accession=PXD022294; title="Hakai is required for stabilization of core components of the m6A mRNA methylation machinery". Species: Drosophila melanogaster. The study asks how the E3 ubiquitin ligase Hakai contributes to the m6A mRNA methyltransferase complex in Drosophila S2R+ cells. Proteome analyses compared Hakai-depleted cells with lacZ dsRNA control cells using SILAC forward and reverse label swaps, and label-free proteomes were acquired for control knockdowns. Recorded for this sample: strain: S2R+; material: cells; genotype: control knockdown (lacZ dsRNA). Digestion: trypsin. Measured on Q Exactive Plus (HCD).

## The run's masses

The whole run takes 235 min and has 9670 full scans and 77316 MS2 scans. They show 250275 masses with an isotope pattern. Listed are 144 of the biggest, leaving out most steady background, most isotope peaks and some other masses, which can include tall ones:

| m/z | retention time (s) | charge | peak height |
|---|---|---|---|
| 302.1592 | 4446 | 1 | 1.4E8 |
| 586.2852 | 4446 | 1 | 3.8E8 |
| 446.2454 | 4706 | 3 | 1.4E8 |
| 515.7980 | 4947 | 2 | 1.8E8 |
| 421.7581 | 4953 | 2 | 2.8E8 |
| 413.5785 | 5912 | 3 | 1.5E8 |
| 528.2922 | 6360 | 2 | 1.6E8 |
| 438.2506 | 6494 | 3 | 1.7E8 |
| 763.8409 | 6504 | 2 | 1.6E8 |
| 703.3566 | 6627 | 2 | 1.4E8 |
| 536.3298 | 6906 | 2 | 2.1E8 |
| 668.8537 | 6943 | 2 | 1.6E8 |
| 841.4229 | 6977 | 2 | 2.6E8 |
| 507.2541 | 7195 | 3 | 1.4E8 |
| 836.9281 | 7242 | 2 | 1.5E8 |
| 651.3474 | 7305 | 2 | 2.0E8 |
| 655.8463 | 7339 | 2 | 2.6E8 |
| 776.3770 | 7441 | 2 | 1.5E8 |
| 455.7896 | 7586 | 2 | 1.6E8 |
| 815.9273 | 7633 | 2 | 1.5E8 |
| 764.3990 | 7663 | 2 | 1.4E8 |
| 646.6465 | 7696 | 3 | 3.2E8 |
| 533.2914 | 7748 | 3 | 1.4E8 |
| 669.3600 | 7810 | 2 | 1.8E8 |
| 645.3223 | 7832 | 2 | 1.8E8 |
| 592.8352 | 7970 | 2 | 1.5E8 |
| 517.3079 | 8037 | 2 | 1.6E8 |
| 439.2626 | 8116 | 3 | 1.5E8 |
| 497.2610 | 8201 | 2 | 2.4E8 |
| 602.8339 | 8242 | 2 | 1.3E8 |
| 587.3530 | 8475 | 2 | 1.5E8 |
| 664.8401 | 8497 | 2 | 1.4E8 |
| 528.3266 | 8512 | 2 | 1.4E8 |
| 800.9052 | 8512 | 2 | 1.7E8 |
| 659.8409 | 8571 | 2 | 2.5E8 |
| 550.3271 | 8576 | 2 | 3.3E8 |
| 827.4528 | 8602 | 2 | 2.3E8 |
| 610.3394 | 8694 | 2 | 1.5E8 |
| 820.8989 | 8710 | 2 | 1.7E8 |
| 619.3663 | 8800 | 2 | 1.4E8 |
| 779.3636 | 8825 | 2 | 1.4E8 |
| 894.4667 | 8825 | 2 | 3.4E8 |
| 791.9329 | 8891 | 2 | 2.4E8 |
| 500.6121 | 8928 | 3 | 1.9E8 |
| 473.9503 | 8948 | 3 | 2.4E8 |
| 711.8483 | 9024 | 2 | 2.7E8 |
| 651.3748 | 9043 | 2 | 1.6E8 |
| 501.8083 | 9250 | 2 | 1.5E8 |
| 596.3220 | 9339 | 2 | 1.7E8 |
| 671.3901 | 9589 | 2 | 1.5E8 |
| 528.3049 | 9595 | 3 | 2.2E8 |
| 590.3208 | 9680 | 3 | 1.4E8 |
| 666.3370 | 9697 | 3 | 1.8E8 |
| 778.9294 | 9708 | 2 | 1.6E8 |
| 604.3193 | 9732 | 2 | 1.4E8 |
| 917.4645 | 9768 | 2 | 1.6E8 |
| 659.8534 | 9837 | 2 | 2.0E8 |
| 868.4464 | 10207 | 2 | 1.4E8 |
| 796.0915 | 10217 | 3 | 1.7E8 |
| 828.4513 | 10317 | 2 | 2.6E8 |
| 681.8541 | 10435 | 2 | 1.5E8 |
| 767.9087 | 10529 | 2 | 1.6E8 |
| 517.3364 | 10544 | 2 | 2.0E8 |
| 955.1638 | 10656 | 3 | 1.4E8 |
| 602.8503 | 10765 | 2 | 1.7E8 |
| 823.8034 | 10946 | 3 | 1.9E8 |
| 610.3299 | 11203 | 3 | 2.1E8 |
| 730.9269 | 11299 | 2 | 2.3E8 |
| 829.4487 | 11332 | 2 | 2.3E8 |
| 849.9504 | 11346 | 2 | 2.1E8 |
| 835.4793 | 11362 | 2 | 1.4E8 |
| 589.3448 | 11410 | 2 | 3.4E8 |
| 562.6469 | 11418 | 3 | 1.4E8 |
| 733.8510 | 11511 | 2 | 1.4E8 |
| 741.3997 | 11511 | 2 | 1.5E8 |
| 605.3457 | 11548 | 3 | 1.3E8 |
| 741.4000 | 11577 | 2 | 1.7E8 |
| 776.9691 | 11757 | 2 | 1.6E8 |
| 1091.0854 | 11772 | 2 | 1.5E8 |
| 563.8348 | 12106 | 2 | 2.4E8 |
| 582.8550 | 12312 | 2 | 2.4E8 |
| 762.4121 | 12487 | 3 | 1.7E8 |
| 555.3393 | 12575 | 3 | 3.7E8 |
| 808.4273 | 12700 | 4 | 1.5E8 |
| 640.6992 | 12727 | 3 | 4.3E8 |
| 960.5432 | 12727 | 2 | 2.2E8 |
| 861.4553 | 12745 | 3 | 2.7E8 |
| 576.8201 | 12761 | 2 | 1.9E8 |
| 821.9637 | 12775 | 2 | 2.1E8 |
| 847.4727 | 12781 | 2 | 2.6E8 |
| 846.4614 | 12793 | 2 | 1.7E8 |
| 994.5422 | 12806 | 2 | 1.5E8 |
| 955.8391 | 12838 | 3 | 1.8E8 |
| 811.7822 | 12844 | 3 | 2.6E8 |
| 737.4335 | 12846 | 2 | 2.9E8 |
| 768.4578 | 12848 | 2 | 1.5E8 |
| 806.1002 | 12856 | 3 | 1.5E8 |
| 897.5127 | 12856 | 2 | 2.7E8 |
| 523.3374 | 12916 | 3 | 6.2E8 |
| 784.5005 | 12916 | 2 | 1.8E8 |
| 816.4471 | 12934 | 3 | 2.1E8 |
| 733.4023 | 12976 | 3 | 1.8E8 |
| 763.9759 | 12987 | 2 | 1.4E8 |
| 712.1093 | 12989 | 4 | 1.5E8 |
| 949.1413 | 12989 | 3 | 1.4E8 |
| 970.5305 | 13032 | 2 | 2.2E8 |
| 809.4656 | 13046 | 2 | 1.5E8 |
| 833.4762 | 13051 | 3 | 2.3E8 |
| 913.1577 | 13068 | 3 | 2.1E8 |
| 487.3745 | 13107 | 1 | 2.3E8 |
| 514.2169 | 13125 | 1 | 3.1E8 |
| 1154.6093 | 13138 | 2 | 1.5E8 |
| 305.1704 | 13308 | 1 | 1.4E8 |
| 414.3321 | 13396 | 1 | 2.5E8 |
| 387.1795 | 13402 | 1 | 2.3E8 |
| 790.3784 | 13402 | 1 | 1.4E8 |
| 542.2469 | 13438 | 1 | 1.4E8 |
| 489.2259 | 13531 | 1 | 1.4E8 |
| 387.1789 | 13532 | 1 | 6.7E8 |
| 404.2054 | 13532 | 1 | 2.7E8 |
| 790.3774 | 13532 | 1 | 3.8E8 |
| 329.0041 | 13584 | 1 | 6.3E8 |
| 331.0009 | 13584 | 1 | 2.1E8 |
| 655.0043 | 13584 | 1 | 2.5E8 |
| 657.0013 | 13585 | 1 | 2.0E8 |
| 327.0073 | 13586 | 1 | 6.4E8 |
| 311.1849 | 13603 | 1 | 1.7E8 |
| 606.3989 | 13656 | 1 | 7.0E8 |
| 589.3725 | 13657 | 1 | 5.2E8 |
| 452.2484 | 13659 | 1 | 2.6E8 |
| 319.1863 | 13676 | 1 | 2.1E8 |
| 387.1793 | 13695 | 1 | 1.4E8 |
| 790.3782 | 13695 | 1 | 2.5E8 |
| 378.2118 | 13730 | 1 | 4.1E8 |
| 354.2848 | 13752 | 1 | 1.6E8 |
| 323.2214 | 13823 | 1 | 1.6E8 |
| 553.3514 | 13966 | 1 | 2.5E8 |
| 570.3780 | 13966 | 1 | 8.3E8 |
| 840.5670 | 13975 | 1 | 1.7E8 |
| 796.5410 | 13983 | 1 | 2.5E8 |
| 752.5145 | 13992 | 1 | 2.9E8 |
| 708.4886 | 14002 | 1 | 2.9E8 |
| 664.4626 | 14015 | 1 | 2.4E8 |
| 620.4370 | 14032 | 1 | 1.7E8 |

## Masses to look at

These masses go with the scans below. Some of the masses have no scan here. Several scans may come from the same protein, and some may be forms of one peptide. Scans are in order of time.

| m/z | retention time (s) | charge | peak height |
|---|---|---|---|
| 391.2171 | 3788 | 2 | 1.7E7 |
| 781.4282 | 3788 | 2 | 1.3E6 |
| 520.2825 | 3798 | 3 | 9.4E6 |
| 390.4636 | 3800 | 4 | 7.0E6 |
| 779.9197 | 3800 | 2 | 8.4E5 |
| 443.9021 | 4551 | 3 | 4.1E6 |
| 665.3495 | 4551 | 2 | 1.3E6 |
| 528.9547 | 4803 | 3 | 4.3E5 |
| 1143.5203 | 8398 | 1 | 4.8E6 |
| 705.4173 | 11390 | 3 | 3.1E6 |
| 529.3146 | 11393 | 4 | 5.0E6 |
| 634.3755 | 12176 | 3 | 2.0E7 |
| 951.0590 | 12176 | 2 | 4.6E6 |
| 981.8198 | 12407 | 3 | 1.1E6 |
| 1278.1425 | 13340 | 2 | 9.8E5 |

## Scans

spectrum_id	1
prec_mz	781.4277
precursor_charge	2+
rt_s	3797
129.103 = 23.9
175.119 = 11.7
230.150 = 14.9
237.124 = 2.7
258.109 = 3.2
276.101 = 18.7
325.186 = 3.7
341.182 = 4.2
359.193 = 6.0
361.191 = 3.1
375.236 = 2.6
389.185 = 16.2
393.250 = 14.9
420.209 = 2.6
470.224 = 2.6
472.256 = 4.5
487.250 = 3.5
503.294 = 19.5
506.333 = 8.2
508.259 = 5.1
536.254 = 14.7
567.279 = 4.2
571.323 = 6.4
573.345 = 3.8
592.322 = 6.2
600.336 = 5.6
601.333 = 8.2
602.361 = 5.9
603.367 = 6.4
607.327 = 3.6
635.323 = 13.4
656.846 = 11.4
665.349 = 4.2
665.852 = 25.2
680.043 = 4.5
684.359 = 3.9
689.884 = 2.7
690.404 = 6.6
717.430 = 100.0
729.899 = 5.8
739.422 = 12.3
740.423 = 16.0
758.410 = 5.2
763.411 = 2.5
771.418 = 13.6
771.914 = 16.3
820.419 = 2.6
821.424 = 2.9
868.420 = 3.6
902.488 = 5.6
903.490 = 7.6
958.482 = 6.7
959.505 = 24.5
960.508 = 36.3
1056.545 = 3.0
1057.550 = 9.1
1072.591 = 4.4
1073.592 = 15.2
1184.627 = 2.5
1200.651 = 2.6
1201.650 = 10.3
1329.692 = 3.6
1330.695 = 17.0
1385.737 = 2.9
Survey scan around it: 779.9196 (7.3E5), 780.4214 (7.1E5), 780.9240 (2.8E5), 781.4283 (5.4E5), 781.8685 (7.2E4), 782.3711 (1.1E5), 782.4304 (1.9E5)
Annotation: 175.119 [y1 +R]; 375.236 [y3 +TV]; 503.294 [y5 +GA]; 602.361 [y6 +V]; 739.422 [y7 +H]; 902.488 [y8 +Y]; 959.505 [y9 +G]; 1072.591 [y10 +L]; 1200.651 [y11 +Q]; 1329.692 [y12 +E]; 665.349 [y12^2+]; 230.150 [b2 +TK]; 359.193 [b3 +E]; 487.250 [b4 +Q]; 600.336 [b5 +L]; 820.419 [b7 +GY]; 1056.545 [b9 +HV]; 341.182 [b3-H2O]; 470.224 [b4-NH3]; 603.367 [y6 isotope]; 665.852 [y12^2+ isotope]; 740.423 [y7 isotope]; 821.424 [b7 isotope]; 903.490 [y8 isotope]; 960.508 [y9 isotope]; 1057.550 [b9 isotope]; 1073.592 [y10 isotope]; 1201.650 [y11 isotope]; 1330.695 [y12 isotope]
Hits:
#1 TKEQLGYHVGATVR with an M+3 precursor	99%

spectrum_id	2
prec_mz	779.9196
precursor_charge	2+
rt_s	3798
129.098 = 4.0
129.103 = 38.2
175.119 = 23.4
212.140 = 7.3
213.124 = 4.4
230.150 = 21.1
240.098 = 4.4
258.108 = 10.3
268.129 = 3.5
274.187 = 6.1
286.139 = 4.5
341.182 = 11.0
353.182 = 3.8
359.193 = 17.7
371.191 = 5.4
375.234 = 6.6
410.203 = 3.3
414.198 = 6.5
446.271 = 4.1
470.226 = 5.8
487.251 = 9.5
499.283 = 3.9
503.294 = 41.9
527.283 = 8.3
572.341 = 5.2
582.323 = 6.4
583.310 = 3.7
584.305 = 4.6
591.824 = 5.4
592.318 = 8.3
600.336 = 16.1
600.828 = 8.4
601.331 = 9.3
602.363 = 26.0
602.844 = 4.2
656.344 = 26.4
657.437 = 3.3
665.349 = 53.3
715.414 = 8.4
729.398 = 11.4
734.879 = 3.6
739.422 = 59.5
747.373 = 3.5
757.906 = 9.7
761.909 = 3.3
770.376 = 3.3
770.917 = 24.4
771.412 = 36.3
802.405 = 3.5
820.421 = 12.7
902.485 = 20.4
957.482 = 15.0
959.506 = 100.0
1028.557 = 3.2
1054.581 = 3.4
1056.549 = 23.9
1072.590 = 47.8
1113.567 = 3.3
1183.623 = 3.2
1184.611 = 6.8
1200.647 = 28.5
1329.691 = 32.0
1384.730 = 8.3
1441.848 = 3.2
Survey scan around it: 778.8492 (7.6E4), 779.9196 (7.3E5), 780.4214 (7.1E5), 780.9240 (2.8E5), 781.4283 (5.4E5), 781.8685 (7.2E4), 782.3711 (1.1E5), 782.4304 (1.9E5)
Annotation: 175.119 [y1 +R]; 274.187 [y2 +V]; 375.234 [y3 +T]; 446.271 [y4 +A]; 503.294 [y5 +G]; 602.363 [y6 +V]; 739.422 [y7 +H]; 902.485 [y8 +Y]; 959.506 [y9 +G]; 1072.590 [y10 +L]; 1200.647 [y11 +Q]; 600.828 [y11^2+]; 1329.691 [y12 +E]; 665.349 [y12^2+]; 729.398 [y13^2+ +K]; 230.150 [b2 +TK]; 359.193 [b3 +E]; 487.251 [b4 +Q]; 600.336 [b5 +L]; 820.421 [b7 +GY]; 957.482 [b8 +H]; 1056.549 [b9 +V]; 1113.567 [b10 +G]; 1184.611 [b11 +A]; 1384.730 [b13 +TV]; 1054.581 [y10-H2O]; 1183.623 [y11-NH3]; 591.824 [y11-H2O^2+]; 592.318 [y11-NH3^2+]; 656.344 [y12-H2O^2+]; 212.140 [b2-H2O]; 213.124 [b2-NH3]; 341.182 [b3-H2O]; 470.226 [b4-NH3]; 582.323 [b5-H2O]; 583.310 [b5-NH3]; 802.405 [b7-H2O]; 572.341 [a5]; 1028.557 [a9]; 770.917 [precursor-H2O^2+]; 771.412 [precursor-NH3^2+]; 240.098 [internal EQ-H2O]; 258.108 [internal EQ]; 353.182 [internal EQL-H2O]; 371.191 [internal EQL]; 601.331 [y11^2+ isotope]
Hits:
#1 TKEQLGYHVGATVR	99%

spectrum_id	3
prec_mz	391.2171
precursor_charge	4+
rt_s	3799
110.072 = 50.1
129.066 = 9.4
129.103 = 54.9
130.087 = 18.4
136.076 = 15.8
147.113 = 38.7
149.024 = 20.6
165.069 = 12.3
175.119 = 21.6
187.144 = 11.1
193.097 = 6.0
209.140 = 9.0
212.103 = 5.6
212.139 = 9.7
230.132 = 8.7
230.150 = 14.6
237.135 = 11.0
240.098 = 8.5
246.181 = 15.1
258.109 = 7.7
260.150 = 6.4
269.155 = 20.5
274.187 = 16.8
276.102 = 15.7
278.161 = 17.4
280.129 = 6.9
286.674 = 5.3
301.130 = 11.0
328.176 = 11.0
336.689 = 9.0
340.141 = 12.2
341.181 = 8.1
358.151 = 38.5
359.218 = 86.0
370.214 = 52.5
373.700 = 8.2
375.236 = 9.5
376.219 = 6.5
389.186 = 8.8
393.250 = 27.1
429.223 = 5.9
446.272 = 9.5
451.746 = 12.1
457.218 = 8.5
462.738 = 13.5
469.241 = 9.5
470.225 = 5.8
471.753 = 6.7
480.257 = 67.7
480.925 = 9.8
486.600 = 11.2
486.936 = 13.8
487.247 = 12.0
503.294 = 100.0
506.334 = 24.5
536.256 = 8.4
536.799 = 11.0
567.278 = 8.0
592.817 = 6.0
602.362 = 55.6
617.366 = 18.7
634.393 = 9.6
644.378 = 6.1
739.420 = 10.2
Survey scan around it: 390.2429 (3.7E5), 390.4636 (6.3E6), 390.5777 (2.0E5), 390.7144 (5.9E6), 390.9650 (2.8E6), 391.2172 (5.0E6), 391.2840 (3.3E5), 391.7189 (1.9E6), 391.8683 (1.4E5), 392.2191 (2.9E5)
Annotation: 175.119 [y1 +R]; 274.187 [y2 +V]; 375.236 [y3 +T]; 446.272 [y4 +A]; 503.294 [y5 +G]; 602.362 [y6 +V]; 739.420 [y7 +H]; 370.214 [y7^2+]; 451.746 [y8^2+ +Y]; 480.257 [y9^2+ +G]; 536.799 [y10^2+ +L]; 486.600 [y13^3+ +KEQ]; 230.150 [b2 +TK]; 487.247 [b4 +EQ]; 429.223 [b12^3+]; 212.139 [b2-H2O]; 341.181 [b3-H2O]; 469.241 [b4-H2O]; 470.225 [b4-NH3]; 129.066 [internal GA]; 209.140 [internal HV-CO]; 237.135 [internal HV]; 240.098 [internal EQ-H2O]; 258.109 [internal EQ]; 301.130 [internal YH]; 358.151 [internal GYH]; 457.218 [internal GYHV]; 110.072 [H immonium]; 136.076 [Y immonium]; 486.936 [y13^3+ isotope]
Hits:
#1 TKEQLGYHVGATVR with an M+3 precursor	99%

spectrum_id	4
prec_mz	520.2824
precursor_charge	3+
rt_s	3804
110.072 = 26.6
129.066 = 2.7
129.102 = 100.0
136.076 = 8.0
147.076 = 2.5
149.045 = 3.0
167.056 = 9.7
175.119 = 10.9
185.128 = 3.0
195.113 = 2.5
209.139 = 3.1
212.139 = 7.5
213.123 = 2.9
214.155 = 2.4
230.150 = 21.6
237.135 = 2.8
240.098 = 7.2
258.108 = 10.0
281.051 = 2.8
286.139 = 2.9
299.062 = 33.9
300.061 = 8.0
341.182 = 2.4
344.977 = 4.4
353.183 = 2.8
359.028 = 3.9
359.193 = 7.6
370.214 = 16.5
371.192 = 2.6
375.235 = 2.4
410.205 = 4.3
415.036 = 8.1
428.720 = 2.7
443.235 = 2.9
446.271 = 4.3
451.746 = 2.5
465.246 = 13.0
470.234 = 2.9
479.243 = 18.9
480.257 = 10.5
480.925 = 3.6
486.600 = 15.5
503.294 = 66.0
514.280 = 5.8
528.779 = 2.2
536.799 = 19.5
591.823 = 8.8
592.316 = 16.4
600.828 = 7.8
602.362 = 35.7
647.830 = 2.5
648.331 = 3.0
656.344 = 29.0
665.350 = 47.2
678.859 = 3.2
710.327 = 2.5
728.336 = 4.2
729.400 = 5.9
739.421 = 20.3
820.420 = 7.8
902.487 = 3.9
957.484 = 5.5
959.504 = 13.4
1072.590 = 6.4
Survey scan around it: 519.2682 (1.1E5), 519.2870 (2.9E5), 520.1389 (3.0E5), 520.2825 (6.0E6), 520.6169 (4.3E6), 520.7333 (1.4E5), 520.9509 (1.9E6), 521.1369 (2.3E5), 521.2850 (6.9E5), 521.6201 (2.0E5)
The same neutral mass as scan 2, at another charge and at about the same time. Recurring here: that scan's y6, y7, y8, y9, y10, y11^2+, y12^2+ and y13^2+.
Annotation: 175.119 [y1 +R]; 375.235 [y3 +TV]; 446.271 [y4 +A]; 503.294 [y5 +G]; 602.362 [y6 +V]; 739.421 [y7 +H]; 370.214 [y7^2+]; 902.487 [y8 +Y]; 451.746 [y8^2+]; 959.504 [y9 +G]; 480.257 [y9^2+]; 1072.590 [y10 +L]; 536.799 [y10^2+]; 600.828 [y11^2+ +Q]; 665.350 [y12^2+ +E]; 729.400 [y13^2+ +K]; 486.600 [y13^3+]; 230.150 [b2 +TK]; 359.193 [b3 +E]; 820.420 [b7]; 957.484 [b8 +H]; 479.243 [b8^2+]; 528.779 [b9^2+ +V]; 443.235 [y8-NH3^2+]; 591.823 [y11-H2O^2+]; 592.316 [y11-NH3^2+]; 656.344 [y12-H2O^2+]; 212.139 [b2-H2O]; 213.123 [b2-NH3]; 341.182 [b3-H2O]; 470.234 [b8-H2O^2+]; 514.280 [precursor-H2O^3+]; 129.066 [internal GA]; 209.139 [internal HV-CO]; 237.135 [internal HV]; 240.098 [internal EQ-H2O]; 258.108 [internal EQ]; 353.183 [internal EQL-H2O]; 371.192 [internal EQL]; 110.072 [H immonium]; 136.076 [Y immonium]
Hits:
#1 TKEQLGYHVGATVR	99%

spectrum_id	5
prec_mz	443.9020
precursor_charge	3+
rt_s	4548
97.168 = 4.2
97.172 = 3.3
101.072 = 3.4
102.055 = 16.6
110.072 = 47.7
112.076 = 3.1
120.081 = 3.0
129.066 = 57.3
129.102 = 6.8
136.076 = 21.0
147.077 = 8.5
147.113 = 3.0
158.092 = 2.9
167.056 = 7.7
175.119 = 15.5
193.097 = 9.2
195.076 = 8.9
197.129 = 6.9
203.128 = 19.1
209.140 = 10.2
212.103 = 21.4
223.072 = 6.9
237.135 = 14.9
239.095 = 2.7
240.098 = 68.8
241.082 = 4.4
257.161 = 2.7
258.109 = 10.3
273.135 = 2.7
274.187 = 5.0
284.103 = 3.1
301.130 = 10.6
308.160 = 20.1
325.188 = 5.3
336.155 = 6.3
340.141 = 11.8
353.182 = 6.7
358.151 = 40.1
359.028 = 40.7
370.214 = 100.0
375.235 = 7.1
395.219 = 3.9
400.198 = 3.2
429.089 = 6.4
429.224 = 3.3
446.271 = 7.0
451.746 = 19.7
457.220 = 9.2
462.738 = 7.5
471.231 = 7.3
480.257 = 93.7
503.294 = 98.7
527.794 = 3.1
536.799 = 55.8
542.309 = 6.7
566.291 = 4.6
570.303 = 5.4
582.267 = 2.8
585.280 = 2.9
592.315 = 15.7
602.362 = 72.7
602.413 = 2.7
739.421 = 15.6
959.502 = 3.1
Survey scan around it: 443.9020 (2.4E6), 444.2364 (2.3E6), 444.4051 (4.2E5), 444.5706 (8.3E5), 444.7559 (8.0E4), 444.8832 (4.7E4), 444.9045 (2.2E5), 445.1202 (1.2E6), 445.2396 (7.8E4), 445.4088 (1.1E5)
Against scan 2, this peptide measures about 229.14 Da lighter. The peaks in common include that scan's y1, y2, y3, y4, y5, y6, y7 and y9. Shifted by that mass: scan 2's b4 to 258.109 (b2 here).
Annotation: 175.119 [y1 +R]; 274.187 [y2 +V]; 375.235 [y3 +T]; 446.271 [y4 +A]; 503.294 [y5 +G]; 602.362 [y6 +V]; 739.421 [y7 +H]; 370.214 [y7^2+]; 451.746 [y8^2+ +Y]; 959.502 [y9 +G]; 480.257 [y9^2+]; 536.799 [y10^2+ +L]; 258.109 [b2 +EQ]; 158.092 [y1-NH3]; 257.161 [y2-NH3]; 527.794 [y10-H2O^2+]; 592.315 [y11-NH3^2+]; 240.098 [b2-H2O]; 241.082 [b2-NH3]; 353.182 [b3-H2O]; 102.055 [a1]; 129.066 [internal GA]; 209.140 [internal HV-CO]; 237.135 [internal HV]; 273.135 [internal YH-CO]; 301.130 [internal YH]; 358.151 [internal GYH]; 400.198 [internal YHV]; 457.220 [internal GYHV]; 101.072 [Q immonium]; 110.072 [H immonium]; 136.076 [Y immonium]
Hits:
#1 EQLGYHVGATVR	99%

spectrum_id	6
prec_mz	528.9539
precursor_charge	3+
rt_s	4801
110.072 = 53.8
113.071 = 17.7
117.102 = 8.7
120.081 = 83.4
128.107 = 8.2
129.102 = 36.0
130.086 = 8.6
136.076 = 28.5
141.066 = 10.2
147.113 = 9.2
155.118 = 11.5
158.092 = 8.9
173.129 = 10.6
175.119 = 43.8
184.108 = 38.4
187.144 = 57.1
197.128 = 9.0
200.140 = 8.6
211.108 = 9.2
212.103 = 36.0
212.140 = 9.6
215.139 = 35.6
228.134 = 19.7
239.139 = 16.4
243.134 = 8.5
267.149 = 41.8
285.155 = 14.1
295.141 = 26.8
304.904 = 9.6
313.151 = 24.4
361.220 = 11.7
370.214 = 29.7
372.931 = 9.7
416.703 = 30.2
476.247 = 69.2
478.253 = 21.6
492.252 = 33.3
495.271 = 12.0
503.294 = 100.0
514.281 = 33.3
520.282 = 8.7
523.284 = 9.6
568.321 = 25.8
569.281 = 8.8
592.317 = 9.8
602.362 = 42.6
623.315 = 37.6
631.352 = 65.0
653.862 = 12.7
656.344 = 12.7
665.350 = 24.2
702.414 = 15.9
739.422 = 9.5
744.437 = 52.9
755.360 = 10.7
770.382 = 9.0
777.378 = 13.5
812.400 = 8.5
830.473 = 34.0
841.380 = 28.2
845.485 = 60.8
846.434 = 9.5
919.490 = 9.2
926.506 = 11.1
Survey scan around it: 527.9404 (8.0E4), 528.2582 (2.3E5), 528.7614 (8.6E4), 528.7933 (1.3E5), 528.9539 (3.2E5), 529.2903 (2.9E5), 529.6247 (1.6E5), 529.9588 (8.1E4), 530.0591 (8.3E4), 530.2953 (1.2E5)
Annotation: 175.119 [y1 +R]; 503.294 [y5]; 602.362 [y6 +V]; 739.422 [y7 +H]; 370.214 [y7^2+]; 665.350 [y12^2+]; 846.434 [b7]; 492.252 [b8^2+ +H]; 656.344 [b12^2+]; 158.092 [y1-NH3]; 592.317 [y11-NH3^2+]; 239.139 [b2-NH3]; 523.284 [precursor-NH3^3+]; 228.134 [internal VGA]; 110.072 [H immonium]; 136.076 [Y immonium]
Hits:
#1 (+26)-TKEQLGYHVGATVR	35%

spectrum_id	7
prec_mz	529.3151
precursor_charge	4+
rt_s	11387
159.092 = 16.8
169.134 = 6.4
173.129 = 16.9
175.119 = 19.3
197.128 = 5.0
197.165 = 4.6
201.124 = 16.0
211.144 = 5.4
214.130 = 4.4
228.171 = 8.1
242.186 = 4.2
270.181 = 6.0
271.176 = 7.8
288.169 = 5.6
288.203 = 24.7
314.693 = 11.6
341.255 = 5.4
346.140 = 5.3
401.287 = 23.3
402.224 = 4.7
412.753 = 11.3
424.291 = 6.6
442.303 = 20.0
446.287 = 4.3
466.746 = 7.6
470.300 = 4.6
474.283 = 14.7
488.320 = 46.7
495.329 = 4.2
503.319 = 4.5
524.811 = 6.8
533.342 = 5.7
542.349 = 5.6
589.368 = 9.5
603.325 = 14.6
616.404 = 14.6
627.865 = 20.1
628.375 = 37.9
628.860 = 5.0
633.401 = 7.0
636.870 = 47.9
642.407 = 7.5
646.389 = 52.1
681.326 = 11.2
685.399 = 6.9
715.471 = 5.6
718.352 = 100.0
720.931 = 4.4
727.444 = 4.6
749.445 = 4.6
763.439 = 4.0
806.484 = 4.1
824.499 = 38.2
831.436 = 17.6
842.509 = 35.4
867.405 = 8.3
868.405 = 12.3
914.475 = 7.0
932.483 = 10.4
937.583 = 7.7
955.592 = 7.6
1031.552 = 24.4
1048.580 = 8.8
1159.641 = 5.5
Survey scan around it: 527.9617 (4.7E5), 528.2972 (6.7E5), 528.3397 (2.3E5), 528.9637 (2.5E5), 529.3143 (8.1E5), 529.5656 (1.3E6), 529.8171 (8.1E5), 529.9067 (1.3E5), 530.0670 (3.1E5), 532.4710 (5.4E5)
Annotation: 175.119 [y1 +R]; 288.203 [y2 +I]; 401.287 [y3 +I]; 488.320 [y4 +S]; 589.368 [y5 +T]; 646.389 [y6 +G]; 842.509 [y8 +PV]; 955.592 [y9 +L]; 542.349 [y10^2+ +K]; 642.407 [y12^2+ +TV]; 214.130 [b2 +GR]; 474.283 [b4 +FL]; 603.325 [b5 +E]; 718.352 [b6 +D]; 831.436 [b7 +I]; 932.483 [b8 +T]; 466.746 [b8^2+]; 1031.552 [b9 +V]; 1159.641 [b10 +K]; 636.870 [b11^2+ +L]; 685.399 [b12^2+ +P]; 763.439 [b14^2+ +VG]; 271.176 [y2-NH3]; 628.375 [y6-H2O]; 314.693 [y6-H2O^2+]; 727.444 [y7-H2O]; 824.499 [y8-H2O]; 412.753 [y8-H2O^2+]; 937.583 [y9-H2O]; 533.342 [y10-H2O^2+]; 633.401 [y12-H2O^2+]; 914.475 [b8-H2O]; 627.865 [b11-H2O^2+]; 446.287 [a4]; 524.811 [precursor-H2O^4+]; 169.134 [internal PV-CO]; 173.129 [internal TV-CO]; 197.128 [internal PV]; 201.124 [internal TV]; 211.144 [internal LP]; 228.171 [internal VK]; 242.186 [internal KL]; 341.255 [internal VKL]; 442.303 [internal ITVK]
Hits:
#1 GRFLEDITVKLPVGTSIIR	99%

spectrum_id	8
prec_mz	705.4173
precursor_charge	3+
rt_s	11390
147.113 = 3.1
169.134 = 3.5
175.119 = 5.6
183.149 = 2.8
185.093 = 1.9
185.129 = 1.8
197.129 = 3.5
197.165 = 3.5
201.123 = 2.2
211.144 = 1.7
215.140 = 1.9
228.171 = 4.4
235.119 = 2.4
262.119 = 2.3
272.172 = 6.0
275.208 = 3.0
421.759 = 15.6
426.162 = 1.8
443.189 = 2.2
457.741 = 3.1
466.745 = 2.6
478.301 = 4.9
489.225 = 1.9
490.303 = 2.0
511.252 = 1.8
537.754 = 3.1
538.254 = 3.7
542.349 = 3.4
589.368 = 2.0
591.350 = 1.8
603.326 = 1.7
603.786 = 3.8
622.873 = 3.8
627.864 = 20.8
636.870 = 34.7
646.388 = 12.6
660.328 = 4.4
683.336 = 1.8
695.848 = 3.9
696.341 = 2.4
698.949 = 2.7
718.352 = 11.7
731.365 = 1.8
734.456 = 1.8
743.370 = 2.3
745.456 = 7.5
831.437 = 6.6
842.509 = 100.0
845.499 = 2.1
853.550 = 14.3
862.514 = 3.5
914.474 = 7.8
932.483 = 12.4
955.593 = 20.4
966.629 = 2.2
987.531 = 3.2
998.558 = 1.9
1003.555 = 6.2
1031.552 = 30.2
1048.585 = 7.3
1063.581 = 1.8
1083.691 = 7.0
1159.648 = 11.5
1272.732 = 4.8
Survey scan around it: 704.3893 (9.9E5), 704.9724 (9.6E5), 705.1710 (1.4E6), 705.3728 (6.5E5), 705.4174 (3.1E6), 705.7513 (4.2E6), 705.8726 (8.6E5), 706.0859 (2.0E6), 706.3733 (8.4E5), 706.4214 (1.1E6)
Same neutral mass as scan 7, at another charge and at about the same time. The peaks in common include that scan's b10, b11^2+, y1, y5, y6, y8, y9 and y10^2+.
Annotation: 175.119 [y1 +R]; 589.368 [y5]; 646.388 [y6 +G]; 745.456 [y7 +V]; 842.509 [y8 +P]; 421.759 [y8^2+]; 955.593 [y9 +L]; 478.301 [y9^2+]; 1083.691 [y10 +K]; 542.349 [y10^2+]; 698.949 [y13^2+ +ITV]; 603.326 [b5]; 718.352 [b6 +D]; 831.437 [b7 +I]; 932.483 [b8 +T]; 466.745 [b8^2+]; 1031.552 [b9 +V]; 1159.648 [b10 +K]; 1272.732 [b11 +L]; 636.870 [b11^2+]; 914.474 [b8-H2O]; 457.741 [b8-H2O^2+]; 627.864 [b11-H2O^2+]; 1003.555 [a9]; 169.134 [internal PV-CO]; 183.149 [internal LP-CO]; 197.129 [internal PV]; 201.123 [internal TV]; 211.144 [internal LP]; 215.140 [internal IT]; 228.171 [internal VK]
Hits:
#1 GRFLEDITVKLPVGTSIIR	99%

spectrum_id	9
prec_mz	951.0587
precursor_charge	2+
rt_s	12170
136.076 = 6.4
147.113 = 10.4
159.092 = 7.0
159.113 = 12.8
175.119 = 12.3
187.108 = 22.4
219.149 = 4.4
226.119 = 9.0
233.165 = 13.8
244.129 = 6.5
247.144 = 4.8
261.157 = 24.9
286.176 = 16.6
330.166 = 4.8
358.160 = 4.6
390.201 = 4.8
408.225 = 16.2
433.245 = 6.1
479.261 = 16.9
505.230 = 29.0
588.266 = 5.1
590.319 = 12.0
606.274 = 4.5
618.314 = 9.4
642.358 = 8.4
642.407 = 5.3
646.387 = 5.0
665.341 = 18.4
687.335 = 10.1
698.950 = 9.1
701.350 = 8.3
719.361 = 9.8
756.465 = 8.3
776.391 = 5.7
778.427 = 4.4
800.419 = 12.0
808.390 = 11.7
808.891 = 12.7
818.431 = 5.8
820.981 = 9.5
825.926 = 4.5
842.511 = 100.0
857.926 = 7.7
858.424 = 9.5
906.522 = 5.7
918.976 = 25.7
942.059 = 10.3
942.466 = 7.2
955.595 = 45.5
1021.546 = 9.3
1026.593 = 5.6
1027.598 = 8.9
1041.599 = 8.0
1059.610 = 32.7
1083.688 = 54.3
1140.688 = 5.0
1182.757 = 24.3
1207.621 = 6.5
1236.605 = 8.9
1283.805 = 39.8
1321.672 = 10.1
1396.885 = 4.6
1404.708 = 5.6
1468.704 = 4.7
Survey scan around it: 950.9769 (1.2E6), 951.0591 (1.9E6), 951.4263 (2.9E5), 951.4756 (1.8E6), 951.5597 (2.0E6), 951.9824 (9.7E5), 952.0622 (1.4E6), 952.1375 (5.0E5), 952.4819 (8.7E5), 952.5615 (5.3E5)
Relative to scan 8, this peptide measures about 213.13 Da lighter. Shared peaks include that scan's y1, y6, y8, y9, y10 and y13^2+. Shifted by that mass: scan 8's b5 to 390.201 (b3 here), b6 to 505.230 (b4 here), b7 to 618.314 (b5 here), b8 to 719.361 (b6 here), b9 to 818.431 (b7 here).
Annotation: 175.119 [y1 +R]; 646.387 [y6]; 842.511 [y8 +PV]; 955.595 [y9 +L]; 1083.688 [y10 +K]; 1182.757 [y11 +V]; 1283.805 [y12 +T]; 642.407 [y12^2+]; 1396.885 [y13 +I]; 698.950 [y13^2+]; 756.465 [y14^2+ +D]; 820.981 [y15^2+ +E]; 261.157 [b2 +FL]; 390.201 [b3 +E]; 505.230 [b4 +D]; 618.314 [b5 +I]; 719.361 [b6 +T]; 818.431 [b7 +V]; 1059.610 [b9 +KL]; 701.350 [b6-H2O]; 800.419 [b7-H2O]; 1041.599 [b9-H2O]; 233.165 [a2]; 590.319 [a5]; 942.059 [precursor-H2O^2+]; 330.166 [internal DIT]; 358.160 [internal LED]
Hits:
#1 FLEDITVKLPVGTSIIR	99%
Likely also present: SVVFM(ox)NWDKIWAFNK, 2+, precursor 950.98. Ions: 147.113 [y1]; 187.108 [b2]; 286.176 [b3]; 408.225 [y3]; 433.245 [b4]; 479.261 [y4]; 665.341 [y5]; 778.427 [y6]; 906.522 [y7]; 1021.546 [y8]; 1207.621 [y9]; 1236.605 [b10]; 1321.672 [y10]; 1468.704 [y11]

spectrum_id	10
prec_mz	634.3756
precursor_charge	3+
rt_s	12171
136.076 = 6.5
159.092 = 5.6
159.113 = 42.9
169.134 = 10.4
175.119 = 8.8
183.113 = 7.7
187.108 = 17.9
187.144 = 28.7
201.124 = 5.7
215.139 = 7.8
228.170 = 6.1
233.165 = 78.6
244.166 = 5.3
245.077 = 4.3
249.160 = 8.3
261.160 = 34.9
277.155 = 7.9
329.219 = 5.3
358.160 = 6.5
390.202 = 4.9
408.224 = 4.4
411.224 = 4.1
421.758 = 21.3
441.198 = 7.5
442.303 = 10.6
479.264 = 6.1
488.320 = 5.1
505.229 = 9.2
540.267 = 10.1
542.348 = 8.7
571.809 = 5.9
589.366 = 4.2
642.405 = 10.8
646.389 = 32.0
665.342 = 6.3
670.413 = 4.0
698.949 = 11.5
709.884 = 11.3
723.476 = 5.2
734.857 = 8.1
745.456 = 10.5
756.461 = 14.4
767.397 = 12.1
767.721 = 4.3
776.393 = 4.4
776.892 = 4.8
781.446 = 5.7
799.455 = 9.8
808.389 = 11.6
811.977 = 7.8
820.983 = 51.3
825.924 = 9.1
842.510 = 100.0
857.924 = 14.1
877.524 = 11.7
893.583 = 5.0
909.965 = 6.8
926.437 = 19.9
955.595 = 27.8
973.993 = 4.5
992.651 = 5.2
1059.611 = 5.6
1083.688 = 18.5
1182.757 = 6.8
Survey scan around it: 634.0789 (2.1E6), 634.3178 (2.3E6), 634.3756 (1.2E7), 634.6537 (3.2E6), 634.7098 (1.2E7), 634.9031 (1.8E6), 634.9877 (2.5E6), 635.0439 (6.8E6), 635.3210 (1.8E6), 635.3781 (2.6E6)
The same neutral mass as scan 9, at another charge and at about the same time. Recurring here: scan 9's y8, y9, y10, y11, y12^2+, y13^2+, y14^2+ and y15^2+.
Annotation: 175.119 [y1 +R]; 488.320 [y4 +SII]; 589.366 [y5 +T]; 646.389 [y6 +G]; 745.456 [y7 +V]; 842.510 [y8 +P]; 421.758 [y8^2+]; 955.595 [y9 +L]; 1083.688 [y10 +K]; 542.348 [y10^2+]; 1182.757 [y11 +V]; 642.405 [y12^2+ +T]; 698.949 [y13^2+ +I]; 756.461 [y14^2+ +D]; 820.983 [y15^2+ +E]; 877.524 [y16^2+ +L]; 261.160 [b2 +FL]; 390.202 [b3 +E]; 505.229 [b4 +D]; 1059.611 [b9]; 811.977 [y15-H2O^2+]; 233.165 [a2]; 183.113 [internal TV-H2O]; 187.144 [internal IT-CO]; 201.124 [internal TV]; 215.139 [internal IT]; 228.170 [internal VK]; 245.077 [internal ED]; 329.219 [internal TVK]; 358.160 [internal LED]; 442.303 [internal ITVK]
Hits:
#1 FLEDITVKLPVGTSIIR	99%

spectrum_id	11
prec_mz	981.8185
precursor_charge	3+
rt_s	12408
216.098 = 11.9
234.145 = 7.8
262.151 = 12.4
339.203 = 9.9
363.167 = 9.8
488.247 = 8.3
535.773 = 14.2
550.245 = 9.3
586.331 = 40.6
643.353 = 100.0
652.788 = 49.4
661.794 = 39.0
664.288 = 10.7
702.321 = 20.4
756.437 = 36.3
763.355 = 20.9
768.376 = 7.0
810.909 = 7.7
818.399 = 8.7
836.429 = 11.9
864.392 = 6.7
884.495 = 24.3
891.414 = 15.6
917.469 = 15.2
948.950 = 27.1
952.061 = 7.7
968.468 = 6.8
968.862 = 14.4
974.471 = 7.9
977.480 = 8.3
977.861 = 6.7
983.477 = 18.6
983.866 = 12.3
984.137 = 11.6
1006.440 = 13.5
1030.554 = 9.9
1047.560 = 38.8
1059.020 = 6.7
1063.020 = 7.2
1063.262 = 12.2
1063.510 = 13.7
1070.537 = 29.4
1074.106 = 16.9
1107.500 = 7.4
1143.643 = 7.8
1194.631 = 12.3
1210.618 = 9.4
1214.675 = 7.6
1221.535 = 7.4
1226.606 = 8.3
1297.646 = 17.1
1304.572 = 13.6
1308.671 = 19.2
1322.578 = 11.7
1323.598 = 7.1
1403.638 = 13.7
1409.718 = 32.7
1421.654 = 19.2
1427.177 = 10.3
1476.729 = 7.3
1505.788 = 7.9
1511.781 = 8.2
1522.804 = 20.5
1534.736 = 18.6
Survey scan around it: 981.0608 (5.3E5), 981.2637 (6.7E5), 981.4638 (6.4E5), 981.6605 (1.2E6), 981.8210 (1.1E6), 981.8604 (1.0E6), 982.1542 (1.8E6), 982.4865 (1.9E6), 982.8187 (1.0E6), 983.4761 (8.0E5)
Annotation: 586.331 [y5]; 643.353 [y6 +G]; 756.437 [y7 +I]; 884.495 [y8 +Q]; 1047.560 [y9 +Y]; 1194.631 [y10 +F]; 1308.671 [y11 +N]; 1409.718 [y12 +T]; 1522.804 [y13 +I]; 550.245 [b4]; 664.288 [b5 +N]; 763.355 [b6 +V]; 891.414 [b7 +Q]; 1006.440 [b8 +D]; 1107.500 [b9 +T]; 1221.535 [b10 +N]; 1322.578 [b11 +T]; 661.794 [b11^2+]; 1421.654 [b12 +V]; 1534.736 [b13 +I]; 818.399 [b14^2+ +T]; 948.950 [b16^2+ +NF]; 1505.788 [y13-NH3]; 1304.572 [b11-H2O]; 652.788 [b11-H2O^2+]; 1403.638 [b12-H2O]; 702.321 [b12-H2O^2+]; 216.098 [internal TN]; 363.167 [internal TNF]
Hits:
#1 C(nem)HALNVQDTNTVITNFYQIGPNTVR	99%

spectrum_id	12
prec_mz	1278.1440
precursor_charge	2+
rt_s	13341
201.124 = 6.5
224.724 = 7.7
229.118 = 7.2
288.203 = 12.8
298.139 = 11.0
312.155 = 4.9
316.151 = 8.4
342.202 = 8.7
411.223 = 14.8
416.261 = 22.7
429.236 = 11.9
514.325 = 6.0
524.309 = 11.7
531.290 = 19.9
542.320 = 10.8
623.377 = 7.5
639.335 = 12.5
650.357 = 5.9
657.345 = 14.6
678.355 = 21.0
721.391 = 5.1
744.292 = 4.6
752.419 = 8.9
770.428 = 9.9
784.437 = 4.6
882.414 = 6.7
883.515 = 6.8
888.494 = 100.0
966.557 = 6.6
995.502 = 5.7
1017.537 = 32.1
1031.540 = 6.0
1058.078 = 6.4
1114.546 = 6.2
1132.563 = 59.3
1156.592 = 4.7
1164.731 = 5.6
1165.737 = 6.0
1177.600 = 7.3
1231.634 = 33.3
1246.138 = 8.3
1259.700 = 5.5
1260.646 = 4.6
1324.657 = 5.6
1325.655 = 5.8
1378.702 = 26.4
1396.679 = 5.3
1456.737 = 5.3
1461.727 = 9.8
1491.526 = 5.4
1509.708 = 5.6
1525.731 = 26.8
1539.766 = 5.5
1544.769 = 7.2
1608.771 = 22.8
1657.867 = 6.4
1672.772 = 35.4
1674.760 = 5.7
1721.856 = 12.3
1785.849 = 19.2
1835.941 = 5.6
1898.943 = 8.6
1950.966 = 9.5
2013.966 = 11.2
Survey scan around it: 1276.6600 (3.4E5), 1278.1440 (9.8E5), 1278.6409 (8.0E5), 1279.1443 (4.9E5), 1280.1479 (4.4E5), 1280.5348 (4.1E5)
Annotation: 288.203 [y2 +LR]; 416.261 [y3 +Q]; 531.290 [y4 +D]; 678.355 [y5 +F]; 888.494 [y7 +PL]; 1017.537 [y8 +E]; 1132.563 [y9 +D]; 1231.634 [y10 +V]; 1378.702 [y11 +F]; 1525.731 [y12 +M(ox)]; 1672.772 [y13 +M(ox)]; 1785.849 [y14 +L]; 1898.943 [y15 +L]; 2013.966 [y16 +D]; 229.118 [b2 +VE]; 316.151 [b3 +S]; 429.236 [b4 +I]; 542.320 [b5 +L]; 657.345 [b6 +D]; 770.428 [b7 +L]; 883.515 [b8 +L]; 1324.657 [b11 +M(ox)M(ox)F]; 1114.546 [y9-H2O]; 1608.771 [y13-CH4SO]; 1721.856 [y14-CH4SO]; 298.139 [b3-H2O]; 411.223 [b4-H2O]; 524.309 [b5-H2O]; 639.335 [b6-H2O]; 752.419 [b7-H2O]; 966.557 [b9-CH4SO]; 201.124 [a2]; 514.325 [a5]; 1246.138 [precursor-CH4SO^2+]; 342.202 [internal ILD]; 1325.655 [b11 isotope]
Hits:
#1 VESILDLLM(ox)M(ox)FVDEPLFDQLR	99%

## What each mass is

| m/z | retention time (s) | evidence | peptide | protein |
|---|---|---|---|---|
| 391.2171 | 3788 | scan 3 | TKEQLGYHVGATVR with an M+3 precursor | Nrd1 |
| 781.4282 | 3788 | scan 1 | TKEQLGYHVGATVR with an M+3 precursor | Nrd1 |
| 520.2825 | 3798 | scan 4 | TKEQLGYHVGATVR | Nrd1 |
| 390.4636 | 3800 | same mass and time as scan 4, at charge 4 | TKEQLGYHVGATVR | Nrd1 |
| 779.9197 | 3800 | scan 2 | TKEQLGYHVGATVR | Nrd1 |
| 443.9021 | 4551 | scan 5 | EQLGYHVGATVR | Nrd1 |
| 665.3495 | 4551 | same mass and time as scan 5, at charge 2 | EQLGYHVGATVR | Nrd1 |
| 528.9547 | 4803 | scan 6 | (+26)-TKEQLGYHVGATVR (only a guess) | Nrd1, if the peptide is right |
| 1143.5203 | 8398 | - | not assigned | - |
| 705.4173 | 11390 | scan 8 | GRFLEDITVKLPVGTSIIR | Nrd1 |
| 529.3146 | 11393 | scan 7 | GRFLEDITVKLPVGTSIIR | Nrd1 |
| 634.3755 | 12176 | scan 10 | FLEDITVKLPVGTSIIR | Nrd1 |
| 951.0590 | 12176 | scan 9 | FLEDITVKLPVGTSIIR | Nrd1 |
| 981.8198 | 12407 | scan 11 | C(nem)HALNVQDTNTVITNFYQIGPNTVR | Nrd1 |
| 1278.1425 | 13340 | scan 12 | VESILDLLM(ox)M(ox)FVDEPLFDQLR | Nrd1 |

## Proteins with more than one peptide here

- Scans 1, 2, 3, 4, 5, 7, 8, 9, 10, 11 and 12: 6 peptides of RE02581p (Nrd1, Q5U158). These scans cover residues 821-899 of its 1147 residues. Scan 6 may belong here too.